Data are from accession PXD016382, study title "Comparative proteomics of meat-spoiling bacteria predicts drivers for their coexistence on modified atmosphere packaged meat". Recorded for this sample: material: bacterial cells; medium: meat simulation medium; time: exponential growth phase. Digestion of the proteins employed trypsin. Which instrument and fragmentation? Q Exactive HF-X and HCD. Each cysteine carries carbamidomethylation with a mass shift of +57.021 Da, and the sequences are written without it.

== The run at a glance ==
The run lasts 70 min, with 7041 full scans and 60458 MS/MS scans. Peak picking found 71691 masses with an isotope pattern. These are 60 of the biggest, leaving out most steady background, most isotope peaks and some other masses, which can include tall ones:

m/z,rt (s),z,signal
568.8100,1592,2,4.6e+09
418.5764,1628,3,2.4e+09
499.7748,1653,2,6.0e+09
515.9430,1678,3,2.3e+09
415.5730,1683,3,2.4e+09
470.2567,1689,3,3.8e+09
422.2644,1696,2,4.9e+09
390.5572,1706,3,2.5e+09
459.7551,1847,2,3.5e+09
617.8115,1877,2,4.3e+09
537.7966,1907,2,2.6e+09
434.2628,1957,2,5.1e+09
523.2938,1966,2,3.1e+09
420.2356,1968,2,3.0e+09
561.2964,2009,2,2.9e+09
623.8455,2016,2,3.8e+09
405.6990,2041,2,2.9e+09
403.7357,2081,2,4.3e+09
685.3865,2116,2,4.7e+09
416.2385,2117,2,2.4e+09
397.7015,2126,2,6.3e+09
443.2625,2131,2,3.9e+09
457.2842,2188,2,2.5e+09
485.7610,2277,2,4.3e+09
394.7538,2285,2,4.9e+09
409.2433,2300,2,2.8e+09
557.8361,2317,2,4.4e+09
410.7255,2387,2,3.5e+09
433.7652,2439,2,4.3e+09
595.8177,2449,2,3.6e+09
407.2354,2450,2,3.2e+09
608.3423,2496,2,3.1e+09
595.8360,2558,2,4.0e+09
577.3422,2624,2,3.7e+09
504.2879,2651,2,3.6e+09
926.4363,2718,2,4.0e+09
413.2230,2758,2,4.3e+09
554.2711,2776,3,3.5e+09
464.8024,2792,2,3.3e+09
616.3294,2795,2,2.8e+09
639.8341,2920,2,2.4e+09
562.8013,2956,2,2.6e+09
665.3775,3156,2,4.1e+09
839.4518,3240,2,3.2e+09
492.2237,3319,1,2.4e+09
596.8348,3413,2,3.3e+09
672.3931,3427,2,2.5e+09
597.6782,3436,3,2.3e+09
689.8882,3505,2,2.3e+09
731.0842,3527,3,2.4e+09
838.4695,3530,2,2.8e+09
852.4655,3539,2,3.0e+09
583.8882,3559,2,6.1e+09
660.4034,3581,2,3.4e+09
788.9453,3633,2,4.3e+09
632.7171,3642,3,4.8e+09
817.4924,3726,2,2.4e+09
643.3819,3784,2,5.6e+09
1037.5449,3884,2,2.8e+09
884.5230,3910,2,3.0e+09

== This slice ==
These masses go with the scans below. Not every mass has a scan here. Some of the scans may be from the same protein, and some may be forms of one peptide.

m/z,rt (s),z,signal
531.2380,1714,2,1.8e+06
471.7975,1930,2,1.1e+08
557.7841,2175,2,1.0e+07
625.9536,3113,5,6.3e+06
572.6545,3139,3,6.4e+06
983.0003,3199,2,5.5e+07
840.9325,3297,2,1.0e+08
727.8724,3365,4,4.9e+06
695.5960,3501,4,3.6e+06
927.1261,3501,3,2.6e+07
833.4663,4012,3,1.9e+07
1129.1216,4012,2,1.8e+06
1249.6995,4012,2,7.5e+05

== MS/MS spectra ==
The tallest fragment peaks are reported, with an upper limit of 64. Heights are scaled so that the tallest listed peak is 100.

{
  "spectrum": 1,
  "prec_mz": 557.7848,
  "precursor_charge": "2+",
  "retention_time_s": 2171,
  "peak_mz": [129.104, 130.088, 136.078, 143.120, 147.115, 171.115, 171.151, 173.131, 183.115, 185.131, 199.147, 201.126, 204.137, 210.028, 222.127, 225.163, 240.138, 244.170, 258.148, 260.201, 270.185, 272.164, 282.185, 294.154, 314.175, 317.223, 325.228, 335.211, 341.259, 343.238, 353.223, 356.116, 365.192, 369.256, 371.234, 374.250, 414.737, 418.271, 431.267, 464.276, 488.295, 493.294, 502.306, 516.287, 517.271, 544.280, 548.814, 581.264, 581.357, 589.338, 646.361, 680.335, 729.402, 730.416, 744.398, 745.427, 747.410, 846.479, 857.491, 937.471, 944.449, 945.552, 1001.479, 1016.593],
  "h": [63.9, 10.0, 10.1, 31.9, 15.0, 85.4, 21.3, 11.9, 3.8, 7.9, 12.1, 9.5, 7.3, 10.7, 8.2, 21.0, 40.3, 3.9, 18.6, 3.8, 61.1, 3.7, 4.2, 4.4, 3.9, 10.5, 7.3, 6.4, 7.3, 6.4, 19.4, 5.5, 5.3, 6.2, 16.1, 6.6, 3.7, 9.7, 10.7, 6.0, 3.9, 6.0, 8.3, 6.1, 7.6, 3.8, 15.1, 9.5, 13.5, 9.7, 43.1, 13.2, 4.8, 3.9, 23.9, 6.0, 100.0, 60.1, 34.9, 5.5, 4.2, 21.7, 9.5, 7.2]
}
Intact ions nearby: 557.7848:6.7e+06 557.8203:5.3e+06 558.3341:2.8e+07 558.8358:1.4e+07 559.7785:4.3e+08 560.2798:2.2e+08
Best match: LGSLYSEAM[Oxidation]K
Confidence: 99%
Close rivals: -
Ions assigned: 129.104 (y1-H2O) | 130.088 (y1-NH3) | 136.078 (Y immonium) | 143.120 (a2) | 147.115 (y1) | 171.115 (b2) | 240.138 (b3-H2O) | 258.148 (b3) | 294.154 (y2) | 343.238 (a4) | 353.223 (b4-H2O) | 365.192 (y3) | 371.234 (b4) | 516.287 (b5-H2O) | 517.271 (y5-CH4SO) | 581.264 (y5) | 680.335 (y6-CH4SO) | 937.471 (y9-CH4SO) | 944.449 (y8) | 1001.479 (y9)
Probably mixed in: VAVVTGSAGGLGK, 2+, precursor 558.34. Ions: 204.137 (y2) | 270.185 (b3) | 317.223 (y3) | 369.256 (b4) | 431.267 (y5) | 502.306 (y6) | 589.338 (y7) | 646.361 (y8) | 747.410 (y9) | 846.479 (y10) | 945.552 (y11) | 1016.593 (y12)

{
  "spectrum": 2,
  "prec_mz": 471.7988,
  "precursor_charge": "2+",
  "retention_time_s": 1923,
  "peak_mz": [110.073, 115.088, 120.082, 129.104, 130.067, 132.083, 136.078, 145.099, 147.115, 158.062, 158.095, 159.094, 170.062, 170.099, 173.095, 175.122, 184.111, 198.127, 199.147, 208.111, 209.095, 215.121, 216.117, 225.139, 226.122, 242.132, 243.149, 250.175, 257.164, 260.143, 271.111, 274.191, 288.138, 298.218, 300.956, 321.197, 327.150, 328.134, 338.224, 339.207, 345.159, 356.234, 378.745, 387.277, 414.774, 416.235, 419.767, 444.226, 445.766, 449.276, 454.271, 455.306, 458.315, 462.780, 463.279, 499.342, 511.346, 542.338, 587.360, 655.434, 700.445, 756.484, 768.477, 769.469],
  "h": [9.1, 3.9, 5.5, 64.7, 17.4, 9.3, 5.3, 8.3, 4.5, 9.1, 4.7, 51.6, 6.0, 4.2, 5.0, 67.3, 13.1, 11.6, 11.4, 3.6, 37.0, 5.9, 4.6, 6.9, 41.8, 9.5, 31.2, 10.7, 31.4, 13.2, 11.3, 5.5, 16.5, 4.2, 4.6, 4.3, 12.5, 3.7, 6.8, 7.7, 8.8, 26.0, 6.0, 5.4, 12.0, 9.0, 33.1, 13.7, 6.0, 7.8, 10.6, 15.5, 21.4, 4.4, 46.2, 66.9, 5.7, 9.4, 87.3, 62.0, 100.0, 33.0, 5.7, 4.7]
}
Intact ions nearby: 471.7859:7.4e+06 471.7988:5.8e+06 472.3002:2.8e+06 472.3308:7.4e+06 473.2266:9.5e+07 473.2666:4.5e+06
Best match: NKIEAIVR
Confidence: 99%
Close rivals: -
Ions assigned: 158.095 (y1-NH3) | 175.122 (y1) | 225.139 (b2-H2O) | 226.122 (b2-NH3) | 243.149 (b2) | 257.164 (y2-NH3) | 274.191 (y2) | 338.224 (b3-H2O) | 339.207 (b3-NH3) | 356.234 (b3) | 387.277 (y3) | 414.774 (y7++) | 458.315 (y4) | 463.279 (p-NH3++) | 587.360 (y5) | 700.445 (y6) | 768.477 (b7)

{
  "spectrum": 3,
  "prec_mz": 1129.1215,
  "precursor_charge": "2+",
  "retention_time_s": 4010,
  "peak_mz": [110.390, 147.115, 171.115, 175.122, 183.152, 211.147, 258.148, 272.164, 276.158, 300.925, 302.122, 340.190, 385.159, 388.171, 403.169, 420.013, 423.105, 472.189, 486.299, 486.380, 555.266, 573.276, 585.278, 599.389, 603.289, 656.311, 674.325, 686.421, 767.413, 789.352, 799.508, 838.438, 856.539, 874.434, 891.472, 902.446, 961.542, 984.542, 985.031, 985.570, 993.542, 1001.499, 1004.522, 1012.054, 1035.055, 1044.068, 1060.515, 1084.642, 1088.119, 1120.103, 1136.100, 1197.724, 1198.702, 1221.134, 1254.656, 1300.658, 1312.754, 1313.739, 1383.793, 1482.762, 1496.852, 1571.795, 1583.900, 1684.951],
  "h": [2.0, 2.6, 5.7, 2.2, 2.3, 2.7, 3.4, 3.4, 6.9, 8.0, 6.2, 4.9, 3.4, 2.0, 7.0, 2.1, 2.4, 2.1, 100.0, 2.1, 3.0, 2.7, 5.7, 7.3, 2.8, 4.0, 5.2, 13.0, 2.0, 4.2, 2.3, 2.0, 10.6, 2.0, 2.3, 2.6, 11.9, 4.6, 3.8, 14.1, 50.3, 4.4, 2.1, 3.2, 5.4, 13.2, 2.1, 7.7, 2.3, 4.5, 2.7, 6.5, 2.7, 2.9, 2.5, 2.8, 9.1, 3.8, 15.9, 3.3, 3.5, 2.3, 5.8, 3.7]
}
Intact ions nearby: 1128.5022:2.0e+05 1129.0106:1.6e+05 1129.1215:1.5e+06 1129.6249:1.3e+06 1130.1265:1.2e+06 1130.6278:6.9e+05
Best match: VATPGM[Oxidation]TSIADLVEGLSIPIEK
Confidence: 99%
Close rivals: -
Ions assigned: 147.115 (y1) | 171.115 (b2) | 183.152 (internal IP-CO) | 211.147 (internal IP) | 258.148 (y2-H2O) | 272.164 (b3) | 276.158 (y2) | 302.122 (internal PGM[Oxidation]) | 340.190 (internal PIE) | 403.169 (internal TPGM[Oxidation]) | 486.299 (y4) | 555.266 (b6-H2O) | 573.276 (b6) | 599.389 (y5) | 603.289 (internal PGM[Oxidation]TSI) | 656.311 (b7-H2O) | 674.325 (b7) | 686.421 (y6) | 799.508 (y7) | 856.539 (y8) | 874.434 (b9) | 961.542 (y19-CH4SO++) | 984.542 (y19-H2O++) | 985.031 (y19-NH3++) | 985.570 (y9) | 993.542 (y19++) | 1035.055 (y20-H2O++) | 1044.068 (y20++) | 1060.515 (b11) | 1084.642 (y10) | 1120.103 (p-H2O++) | 1197.724 (y11) | 1254.656 (b13-H2O) | 1312.754 (y12) | 1383.793 (y13) | 1496.852 (y14) | 1571.795 (b16) | 1583.900 (y15) | 1684.951 (y16)

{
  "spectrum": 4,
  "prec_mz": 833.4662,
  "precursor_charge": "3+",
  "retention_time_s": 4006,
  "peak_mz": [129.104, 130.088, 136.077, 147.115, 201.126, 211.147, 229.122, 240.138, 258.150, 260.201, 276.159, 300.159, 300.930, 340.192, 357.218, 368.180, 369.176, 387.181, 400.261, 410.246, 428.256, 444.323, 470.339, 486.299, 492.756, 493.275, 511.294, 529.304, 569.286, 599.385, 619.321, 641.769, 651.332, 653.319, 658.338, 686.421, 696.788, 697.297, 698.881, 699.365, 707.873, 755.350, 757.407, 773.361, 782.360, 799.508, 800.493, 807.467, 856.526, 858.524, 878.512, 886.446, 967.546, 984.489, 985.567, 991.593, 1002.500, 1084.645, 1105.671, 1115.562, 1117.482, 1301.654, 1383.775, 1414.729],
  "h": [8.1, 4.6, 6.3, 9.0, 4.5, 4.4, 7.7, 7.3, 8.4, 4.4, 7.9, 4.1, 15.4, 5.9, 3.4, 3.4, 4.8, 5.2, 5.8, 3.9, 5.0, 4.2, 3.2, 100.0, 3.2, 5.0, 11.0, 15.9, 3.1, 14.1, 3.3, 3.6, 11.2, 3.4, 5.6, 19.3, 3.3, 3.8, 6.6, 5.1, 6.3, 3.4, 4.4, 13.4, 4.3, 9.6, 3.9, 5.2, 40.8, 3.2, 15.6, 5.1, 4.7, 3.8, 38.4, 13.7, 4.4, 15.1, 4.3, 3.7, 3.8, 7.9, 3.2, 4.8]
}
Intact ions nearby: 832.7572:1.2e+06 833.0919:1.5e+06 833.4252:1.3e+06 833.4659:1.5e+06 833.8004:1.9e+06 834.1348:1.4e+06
Against scan 3, the neutral mass is about 241.15 Da heavier. Recurring here: that scan's y4, y5, y6, y7, y8, y9, y10 and y13. Shifted by that mass: that scan's b11 to 1301.654 (b13 here).
Best match: EKVATPGMTSIADLVEGLSIPIEK
Confidence: 99%
Close rivals: -
Ions assigned: 129.104 (y1-H2O) | 130.088 (y1-NH3) | 147.115 (y1) | 201.126 (internal SI) | 211.147 (internal IP) | 229.122 (internal DL) | 240.138 (b2-H2O) | 258.150 (b2) | 276.159 (y2) | 300.159 (internal IAD) | 340.192 (b3-NH3) | 357.218 (b3) | 400.261 (y7++) | 410.246 (b4-H2O) | 428.256 (b4) | 486.299 (y4) | 492.756 (b10-H2O++) | 511.294 (b5-H2O) | 529.304 (b5) | 599.385 (y5) | 651.332 (b13++) | 686.421 (y6) | 698.881 (b14-H2O++) | 699.365 (b14-NH3++) | 707.873 (b14++) | 757.407 (b15++) | 799.508 (y7) | 856.526 (y8) | 967.546 (y9-H2O) | 984.489 (b10-H2O) | 985.567 (y9) | 1002.500 (b10) | 1084.645 (y10) | 1301.654 (b13) | 1383.775 (y13) | 1414.729 (b14)

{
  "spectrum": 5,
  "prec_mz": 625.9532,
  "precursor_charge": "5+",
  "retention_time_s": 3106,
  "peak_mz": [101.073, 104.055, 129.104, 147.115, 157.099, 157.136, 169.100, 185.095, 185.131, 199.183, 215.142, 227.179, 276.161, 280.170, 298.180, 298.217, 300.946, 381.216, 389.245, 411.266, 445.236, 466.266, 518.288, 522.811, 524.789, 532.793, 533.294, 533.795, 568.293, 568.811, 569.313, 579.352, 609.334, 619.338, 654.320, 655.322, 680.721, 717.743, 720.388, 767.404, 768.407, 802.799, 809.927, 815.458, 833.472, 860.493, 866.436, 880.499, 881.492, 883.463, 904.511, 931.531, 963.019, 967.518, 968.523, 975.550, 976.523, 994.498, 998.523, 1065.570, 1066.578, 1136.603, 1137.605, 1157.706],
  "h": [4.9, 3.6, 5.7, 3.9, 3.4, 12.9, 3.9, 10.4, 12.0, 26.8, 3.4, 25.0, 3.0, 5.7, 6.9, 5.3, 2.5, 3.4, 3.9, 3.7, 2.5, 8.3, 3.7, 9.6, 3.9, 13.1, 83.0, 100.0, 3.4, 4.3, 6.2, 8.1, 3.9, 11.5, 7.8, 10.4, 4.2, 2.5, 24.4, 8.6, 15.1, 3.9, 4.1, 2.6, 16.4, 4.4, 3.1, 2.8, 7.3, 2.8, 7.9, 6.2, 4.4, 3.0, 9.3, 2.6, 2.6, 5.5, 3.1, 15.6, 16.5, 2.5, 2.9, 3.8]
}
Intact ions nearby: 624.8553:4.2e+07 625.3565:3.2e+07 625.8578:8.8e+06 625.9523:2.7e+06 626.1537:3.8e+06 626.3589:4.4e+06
Best match: LLAPYHVHLIPIKPADEDQAALTTEIEK
Confidence: 99%
Close rivals: -
Ions assigned: 101.073 (Q immonium) | 129.104 (y1-H2O) | 147.115 (y1) | 199.183 (a2) | 227.179 (b2) | 276.161 (y2) | 298.217 (b3) | 389.245 (y3) | 445.236 (internal LTTE) | 466.266 (b8++) | 518.288 (y4) | 522.811 (b9++) | 579.352 (b10++) | 619.338 (y5) | 720.388 (y6) | 815.458 (y7-H2O) | 833.472 (y7) | 904.511 (y8) | 931.531 (b8) | 975.550 (y9) | 1157.706 (b10)
Probably mixed in: IAPSILSADFSK, 2+, precursor 624.85. Ions: 185.131 (b2) | 381.216 (y3) | 654.320 (y6) | 767.404 (y7) | 967.518 (y9)

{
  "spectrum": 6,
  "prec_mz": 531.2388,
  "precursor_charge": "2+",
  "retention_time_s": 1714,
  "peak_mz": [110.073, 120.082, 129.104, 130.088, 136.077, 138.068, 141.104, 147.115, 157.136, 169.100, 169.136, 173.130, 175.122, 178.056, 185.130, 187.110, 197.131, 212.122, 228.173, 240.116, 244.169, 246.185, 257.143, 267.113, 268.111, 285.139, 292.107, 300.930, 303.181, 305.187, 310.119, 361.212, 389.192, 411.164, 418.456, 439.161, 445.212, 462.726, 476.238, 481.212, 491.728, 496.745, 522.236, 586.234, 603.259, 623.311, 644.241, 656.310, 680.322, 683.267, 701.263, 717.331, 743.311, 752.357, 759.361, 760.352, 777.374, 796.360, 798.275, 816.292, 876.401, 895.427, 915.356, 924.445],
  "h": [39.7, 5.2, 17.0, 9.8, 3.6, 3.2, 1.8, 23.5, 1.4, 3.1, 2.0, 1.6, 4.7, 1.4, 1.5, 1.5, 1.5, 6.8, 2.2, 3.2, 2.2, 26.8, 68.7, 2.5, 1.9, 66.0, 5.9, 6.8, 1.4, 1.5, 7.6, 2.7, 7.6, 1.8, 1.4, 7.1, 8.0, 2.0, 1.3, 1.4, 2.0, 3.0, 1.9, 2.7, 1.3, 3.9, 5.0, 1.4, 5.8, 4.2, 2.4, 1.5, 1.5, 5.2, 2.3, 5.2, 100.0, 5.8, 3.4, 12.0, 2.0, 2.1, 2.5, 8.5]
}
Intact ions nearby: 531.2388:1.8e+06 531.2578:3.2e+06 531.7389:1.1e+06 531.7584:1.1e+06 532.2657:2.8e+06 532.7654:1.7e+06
Best match: GDHEFN[Deamidated]DVK
Confidence: 99%
Close rivals: -
Ions assigned: 110.073 (H immonium) | 120.082 (F immonium) | 129.104 (y1-H2O) | 130.088 (y1-NH3) | 147.115 (y1) | 228.173 (y2-H2O) | 246.185 (y2) | 292.107 (b3-H2O) | 310.119 (b3) | 361.212 (y3) | 439.161 (b4) | 445.212 (y7++) | 476.238 (y4) | 522.236 (p-H2O++) | 586.234 (b5) | 623.311 (y5) | 701.263 (b6) | 752.357 (y6) | 798.275 (b7-H2O) | 816.292 (b7) | 915.356 (b8)

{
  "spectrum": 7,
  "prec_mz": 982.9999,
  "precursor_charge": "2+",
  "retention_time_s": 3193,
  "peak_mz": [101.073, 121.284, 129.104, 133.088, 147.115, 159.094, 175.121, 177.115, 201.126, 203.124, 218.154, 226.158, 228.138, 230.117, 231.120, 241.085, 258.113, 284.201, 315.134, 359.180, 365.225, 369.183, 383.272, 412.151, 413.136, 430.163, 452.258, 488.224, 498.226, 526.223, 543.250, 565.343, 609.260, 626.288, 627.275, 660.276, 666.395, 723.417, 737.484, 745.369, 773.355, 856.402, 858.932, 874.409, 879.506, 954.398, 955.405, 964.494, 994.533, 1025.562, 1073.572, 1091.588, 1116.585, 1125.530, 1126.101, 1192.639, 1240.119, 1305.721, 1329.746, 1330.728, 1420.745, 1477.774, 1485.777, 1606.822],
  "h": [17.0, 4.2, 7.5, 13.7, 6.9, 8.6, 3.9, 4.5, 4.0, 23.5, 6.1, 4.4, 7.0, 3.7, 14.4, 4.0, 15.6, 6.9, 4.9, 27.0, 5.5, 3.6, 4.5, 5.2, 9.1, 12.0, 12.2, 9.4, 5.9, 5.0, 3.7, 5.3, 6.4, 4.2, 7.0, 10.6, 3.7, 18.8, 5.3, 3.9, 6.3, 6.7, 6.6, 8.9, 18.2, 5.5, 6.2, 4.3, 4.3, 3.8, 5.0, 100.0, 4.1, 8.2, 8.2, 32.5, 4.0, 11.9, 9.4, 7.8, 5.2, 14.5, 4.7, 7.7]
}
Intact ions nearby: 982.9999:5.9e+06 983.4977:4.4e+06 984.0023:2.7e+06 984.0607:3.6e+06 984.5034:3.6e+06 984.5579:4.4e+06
Best match: MVQEGDLTPDGVGTLSFAK
Confidence: 99%
Close rivals: -
Ions assigned: 101.073 (Q immonium) | 129.104 (y1-H2O) | 147.115 (y1) | 201.126 (y2-NH3) | 203.124 (a2) | 218.154 (y2) | 228.138 (internal VQ) | 230.117 (internal QE-CO) | 231.120 (b2) | 258.113 (internal QE) | 315.134 (internal QEG) | 359.180 (b3) | 365.225 (y3) | 369.183 (internal PDGV) | 430.163 (internal QEGD) | 452.258 (y4) | 488.224 (b4) | 565.343 (y5) | 660.276 (b6) | 666.395 (y6) | 723.417 (y7) | 745.369 (a7) | 773.355 (b7) | 856.402 (b8-H2O) | 858.932 (y17-H2O++) | 874.409 (b8) | 879.506 (y9) | 994.533 (y10) | 1073.572 (y11-H2O) | 1091.588 (y11) | 1192.639 (y12) | 1305.721 (y13) | 1420.745 (y14) | 1477.774 (y15) | 1606.822 (y16)

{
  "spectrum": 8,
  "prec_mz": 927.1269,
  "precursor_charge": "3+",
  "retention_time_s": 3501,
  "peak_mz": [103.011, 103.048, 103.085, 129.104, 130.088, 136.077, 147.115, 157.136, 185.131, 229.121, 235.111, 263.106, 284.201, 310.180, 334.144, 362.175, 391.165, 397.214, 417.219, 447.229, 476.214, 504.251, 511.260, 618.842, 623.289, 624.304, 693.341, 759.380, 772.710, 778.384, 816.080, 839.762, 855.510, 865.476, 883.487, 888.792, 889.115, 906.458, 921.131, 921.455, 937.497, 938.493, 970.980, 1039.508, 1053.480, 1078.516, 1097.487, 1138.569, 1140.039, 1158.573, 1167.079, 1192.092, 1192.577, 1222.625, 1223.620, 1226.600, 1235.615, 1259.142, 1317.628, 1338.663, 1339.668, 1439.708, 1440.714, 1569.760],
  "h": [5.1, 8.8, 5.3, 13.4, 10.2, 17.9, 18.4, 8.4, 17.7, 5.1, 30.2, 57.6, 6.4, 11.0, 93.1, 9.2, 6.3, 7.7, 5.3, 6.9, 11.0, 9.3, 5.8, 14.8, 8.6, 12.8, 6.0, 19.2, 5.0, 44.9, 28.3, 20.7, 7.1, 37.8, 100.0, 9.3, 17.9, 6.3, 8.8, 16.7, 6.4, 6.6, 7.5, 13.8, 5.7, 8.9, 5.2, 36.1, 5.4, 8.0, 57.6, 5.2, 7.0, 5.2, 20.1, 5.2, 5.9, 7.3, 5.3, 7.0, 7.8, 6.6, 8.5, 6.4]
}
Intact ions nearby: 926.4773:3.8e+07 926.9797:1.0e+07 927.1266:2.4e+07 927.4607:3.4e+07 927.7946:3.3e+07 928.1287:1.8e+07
Best match: DFALGPTHEEMVTDLLRDDINSYK
Confidence: 99%
Close rivals: -
Ions assigned: 129.104 (y1-H2O) | 130.088 (y1-NH3) | 136.077 (Y immonium) | 147.115 (y1) | 157.136 (internal AL-CO) | 185.131 (internal AL) | 229.121 (internal DL) | 235.111 (a2) | 263.106 (b2) | 310.180 (y2) | 334.144 (b3) | 397.214 (y3) | 447.229 (b4) | 504.251 (b5) | 511.260 (y4) | 618.842 (y10++) | 816.080 (y21+++) | 839.762 (y22+++) | 906.458 (y15++) | 921.131 (p-H2O+++) | 921.455 (p-NH3+++) | 970.980 (y16++) | 1039.508 (y17++) | 1078.516 (b19++) | 1138.569 (y19++) | 1158.573 (y20-NH3++) | 1167.079 (y20++) | 1192.092 (b21++) | 1223.620 (y21++) | 1226.600 (b22-H2O++) | 1259.142 (y22++)

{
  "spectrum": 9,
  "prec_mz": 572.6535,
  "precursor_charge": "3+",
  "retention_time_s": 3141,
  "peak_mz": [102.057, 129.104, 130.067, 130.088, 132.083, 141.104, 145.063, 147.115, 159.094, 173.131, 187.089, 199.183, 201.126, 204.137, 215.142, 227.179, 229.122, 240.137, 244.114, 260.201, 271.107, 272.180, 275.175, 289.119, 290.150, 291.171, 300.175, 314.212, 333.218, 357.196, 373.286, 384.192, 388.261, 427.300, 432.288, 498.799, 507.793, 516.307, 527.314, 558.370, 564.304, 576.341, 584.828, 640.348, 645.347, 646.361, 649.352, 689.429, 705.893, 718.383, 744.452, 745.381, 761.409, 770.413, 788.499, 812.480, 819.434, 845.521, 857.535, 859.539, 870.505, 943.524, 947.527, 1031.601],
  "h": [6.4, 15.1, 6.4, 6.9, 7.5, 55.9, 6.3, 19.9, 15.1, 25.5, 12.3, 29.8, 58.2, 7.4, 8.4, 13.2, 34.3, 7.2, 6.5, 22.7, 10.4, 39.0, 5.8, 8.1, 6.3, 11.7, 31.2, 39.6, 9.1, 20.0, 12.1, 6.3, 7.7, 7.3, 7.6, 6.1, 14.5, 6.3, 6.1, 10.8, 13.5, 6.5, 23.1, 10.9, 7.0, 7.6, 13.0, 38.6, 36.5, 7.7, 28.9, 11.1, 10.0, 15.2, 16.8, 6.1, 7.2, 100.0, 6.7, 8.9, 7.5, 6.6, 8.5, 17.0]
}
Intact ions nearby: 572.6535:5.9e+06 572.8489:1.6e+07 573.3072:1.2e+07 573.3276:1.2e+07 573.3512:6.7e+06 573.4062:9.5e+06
Best match: LLAEN[Deamidated]NLTSLIDDRK
Confidence: 35%
Close rivals: LLAENN[Deamidated]LTSLIDDRK, 30%
Ions assigned (first sequence): 102.057 (E immonium) | 129.104 (y1-H2O) | 130.088 (y1-NH3) | 147.115 (y1) | 199.183 (a2) | 227.179 (b2) | 645.347 (y11++) | 646.361 (y5) | 947.527 (y8)

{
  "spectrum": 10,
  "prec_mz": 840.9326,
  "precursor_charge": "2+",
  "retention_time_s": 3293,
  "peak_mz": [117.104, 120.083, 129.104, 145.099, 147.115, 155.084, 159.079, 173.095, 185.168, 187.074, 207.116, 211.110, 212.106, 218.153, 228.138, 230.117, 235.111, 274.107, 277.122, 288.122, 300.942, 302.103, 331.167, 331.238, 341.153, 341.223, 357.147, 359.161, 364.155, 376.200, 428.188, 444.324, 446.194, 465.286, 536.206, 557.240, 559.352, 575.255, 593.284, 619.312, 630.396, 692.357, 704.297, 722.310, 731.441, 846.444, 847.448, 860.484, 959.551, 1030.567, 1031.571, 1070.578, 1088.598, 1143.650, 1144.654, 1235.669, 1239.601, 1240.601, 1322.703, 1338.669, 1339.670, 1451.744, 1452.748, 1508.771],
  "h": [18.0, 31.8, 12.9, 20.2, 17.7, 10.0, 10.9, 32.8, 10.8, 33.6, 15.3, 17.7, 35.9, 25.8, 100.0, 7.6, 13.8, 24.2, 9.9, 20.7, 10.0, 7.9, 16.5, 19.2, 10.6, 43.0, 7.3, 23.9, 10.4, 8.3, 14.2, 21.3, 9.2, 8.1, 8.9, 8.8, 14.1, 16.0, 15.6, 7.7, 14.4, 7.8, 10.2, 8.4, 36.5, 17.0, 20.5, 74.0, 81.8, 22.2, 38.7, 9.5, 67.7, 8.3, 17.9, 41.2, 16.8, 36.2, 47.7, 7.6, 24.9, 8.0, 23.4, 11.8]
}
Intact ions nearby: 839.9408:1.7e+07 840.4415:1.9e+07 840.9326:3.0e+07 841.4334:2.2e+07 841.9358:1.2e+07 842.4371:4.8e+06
Best match: ATGESFEVETADLLAK
Confidence: 99%
Close rivals: -
Ions assigned: 120.083 (F immonium) | 129.104 (y1-H2O) | 145.099 (a2) | 147.115 (y1) | 155.084 (b2-H2O) | 159.079 (internal TG) | 173.095 (b2) | 187.074 (internal GE) | 212.106 (b3-H2O) | 218.153 (y2) | 230.117 (b3) | 274.107 (internal GES) | 277.122 (internal FE) | 288.122 (internal TGE) | 331.167 (a4) | 331.238 (y3) | 341.153 (b4-H2O) | 359.161 (b4) | 364.155 (internal ESF) | 428.188 (b5-H2O) | 444.324 (y4) | 446.194 (b5) | 559.352 (y5) | 575.255 (b6-H2O) | 630.396 (y6) | 704.297 (b7-H2O) | 722.310 (b7) | 731.441 (y7) | 860.484 (y8) | 959.551 (y9) | 1088.598 (y10) | 1235.669 (y11) | 1322.703 (y12) | 1451.744 (y13) | 1508.771 (y14)
Probably mixed in: FSDGEIAINIEESVR, 2+, precursor 839.93. Ions: 235.111 (b2) | 536.206 (b5) | 619.312 (y5) | 846.444 (y7) | 1030.567 (y9) | 1143.650 (y10)

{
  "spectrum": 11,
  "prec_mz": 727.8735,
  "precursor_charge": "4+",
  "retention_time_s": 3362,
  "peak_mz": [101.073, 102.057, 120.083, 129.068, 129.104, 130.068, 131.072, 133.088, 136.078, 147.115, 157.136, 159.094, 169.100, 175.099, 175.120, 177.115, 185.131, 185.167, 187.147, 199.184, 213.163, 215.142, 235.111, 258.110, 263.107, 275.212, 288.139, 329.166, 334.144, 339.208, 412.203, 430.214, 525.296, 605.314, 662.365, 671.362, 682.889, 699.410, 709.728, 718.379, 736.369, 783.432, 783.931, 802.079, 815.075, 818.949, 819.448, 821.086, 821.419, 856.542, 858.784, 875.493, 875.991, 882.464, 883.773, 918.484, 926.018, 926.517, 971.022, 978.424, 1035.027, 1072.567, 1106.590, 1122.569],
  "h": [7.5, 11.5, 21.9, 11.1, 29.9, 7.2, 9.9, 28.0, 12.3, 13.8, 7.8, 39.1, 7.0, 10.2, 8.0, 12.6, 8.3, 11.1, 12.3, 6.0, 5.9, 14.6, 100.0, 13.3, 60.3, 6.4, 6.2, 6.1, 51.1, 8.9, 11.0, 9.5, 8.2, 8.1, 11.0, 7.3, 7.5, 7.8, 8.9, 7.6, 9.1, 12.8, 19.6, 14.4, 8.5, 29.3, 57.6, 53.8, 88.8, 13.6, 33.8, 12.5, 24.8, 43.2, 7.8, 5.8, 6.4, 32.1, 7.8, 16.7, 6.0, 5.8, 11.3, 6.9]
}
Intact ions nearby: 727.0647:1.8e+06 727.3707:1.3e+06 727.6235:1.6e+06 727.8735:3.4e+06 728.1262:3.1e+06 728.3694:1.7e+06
Best match: DFALGPTHEEMVTDLLRDDINSYKK selected as M+1
Confidence: 90%
Close rivals: -
Ions assigned: 102.057 (E immonium) | 120.083 (F immonium) | 129.104 (y1-H2O) | 136.078 (Y immonium) | 147.115 (y1) | 235.111 (a2) | 263.107 (b2) | 275.212 (y2) | 334.144 (b3) | 339.208 (internal ALGP) | 682.889 (y11++) | 802.079 (y20+++) | 821.086 (y21+++) | 821.419 (y21+++ isotope) | 858.784 (y22+++) | 882.464 (y23+++) | 1035.027 (y17++)

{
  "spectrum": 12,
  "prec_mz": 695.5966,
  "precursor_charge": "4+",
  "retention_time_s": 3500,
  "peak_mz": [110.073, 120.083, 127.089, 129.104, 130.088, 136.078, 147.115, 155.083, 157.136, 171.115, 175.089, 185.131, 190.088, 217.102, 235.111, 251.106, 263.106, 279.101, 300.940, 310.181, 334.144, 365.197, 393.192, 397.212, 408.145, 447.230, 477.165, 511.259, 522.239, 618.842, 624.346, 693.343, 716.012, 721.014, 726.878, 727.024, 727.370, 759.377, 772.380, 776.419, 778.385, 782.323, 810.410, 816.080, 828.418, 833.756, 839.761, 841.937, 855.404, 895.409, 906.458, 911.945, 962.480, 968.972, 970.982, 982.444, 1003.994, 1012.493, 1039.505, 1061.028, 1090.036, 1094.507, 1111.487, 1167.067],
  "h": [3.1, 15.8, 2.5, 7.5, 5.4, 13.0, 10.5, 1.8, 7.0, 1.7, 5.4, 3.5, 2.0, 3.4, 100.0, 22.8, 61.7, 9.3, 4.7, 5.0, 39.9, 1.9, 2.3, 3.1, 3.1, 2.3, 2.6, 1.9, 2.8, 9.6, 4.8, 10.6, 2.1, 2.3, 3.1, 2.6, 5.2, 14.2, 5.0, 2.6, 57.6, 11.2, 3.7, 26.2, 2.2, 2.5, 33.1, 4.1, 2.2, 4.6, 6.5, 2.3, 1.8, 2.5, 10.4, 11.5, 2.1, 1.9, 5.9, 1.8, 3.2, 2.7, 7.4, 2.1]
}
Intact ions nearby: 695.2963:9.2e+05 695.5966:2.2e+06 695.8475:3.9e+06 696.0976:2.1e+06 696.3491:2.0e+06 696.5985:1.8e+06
Same neutral mass as scan 8, at another charge and at about the same time. The peaks in common include that scan's y4, y10++, y15++, y16++, y17++, y20++, y21+++ and y22+++.
Best match: DFALGPTHEEMVTDLLRDDINSYK
Confidence: 99%
Close rivals: -
Ions assigned: 110.073 (H immonium) | 120.083 (F immonium) | 127.089 (internal GP-CO) | 129.104 (y1-H2O) | 130.088 (y1-NH3) | 136.078 (Y immonium) | 147.115 (y1) | 155.083 (internal GP) | 157.136 (internal AL-CO) | 171.115 (internal LG) | 185.131 (internal AL) | 235.111 (a2) | 251.106 (internal SY) | 263.106 (b2) | 310.181 (y2) | 334.144 (b3) | 393.192 (internal GPTH) | 397.212 (y3) | 447.230 (b4) | 511.259 (y4) | 618.842 (y10++) | 624.346 (y5) | 693.343 (y17+++) | 726.878 (y12++) | 727.024 (y18+++) | 759.377 (y19+++) | 776.419 (y13++) | 778.385 (y20+++) | 816.080 (y21+++) | 839.761 (y22+++) | 841.937 (y14++) | 906.458 (y15++) | 970.982 (y16++) | 1012.493 (b18-NH3++) | 1039.505 (y17++) | 1090.036 (y18++) | 1167.067 (y20++)

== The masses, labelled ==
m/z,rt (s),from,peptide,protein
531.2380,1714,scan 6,GDHEFN[Deamidated]DVK,proS
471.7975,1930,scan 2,NKIEAIVR,proS
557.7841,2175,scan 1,LGSLYSEAM[Oxidation]K,proS
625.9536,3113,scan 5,LLAPYHVHLIPIKPADEDQAALTTEIEK,proS
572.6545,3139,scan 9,LLAEN[Deamidated]NLTSLIDDRK (only a guess),"proS, if the peptide is right"
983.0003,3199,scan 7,MVQEGDLTPDGVGTLSFAK,proS
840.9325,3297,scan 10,ATGESFEVETADLLAK,proS
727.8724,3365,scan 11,DFALGPTHEEMVTDLLRDDINSYKK selected as M+1,proS
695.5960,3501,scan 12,DFALGPTHEEMVTDLLRDDINSYK,proS
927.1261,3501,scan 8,DFALGPTHEEMVTDLLRDDINSYK,proS
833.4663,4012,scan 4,EKVATPGMTSIADLVEGLSIPIEK,proS
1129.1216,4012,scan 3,VATPGM[Oxidation]TSIADLVEGLSIPIEK,proS
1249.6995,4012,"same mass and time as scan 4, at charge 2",EKVATPGMTSIADLVEGLSIPIEK,proS

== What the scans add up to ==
- Scans 1, 2, 3, 4, 5, 6, 7, 8, 10, 11 and 12: 10 peptides of Proline--tRNA ligase (proS, A0A1D2LKE3). These scans cover residues 51-58, 103-127, 253-276, 296-304, 386-404, 414-423, 467-494 and 545-560 of its 566 residues. Scan 9 may belong here too.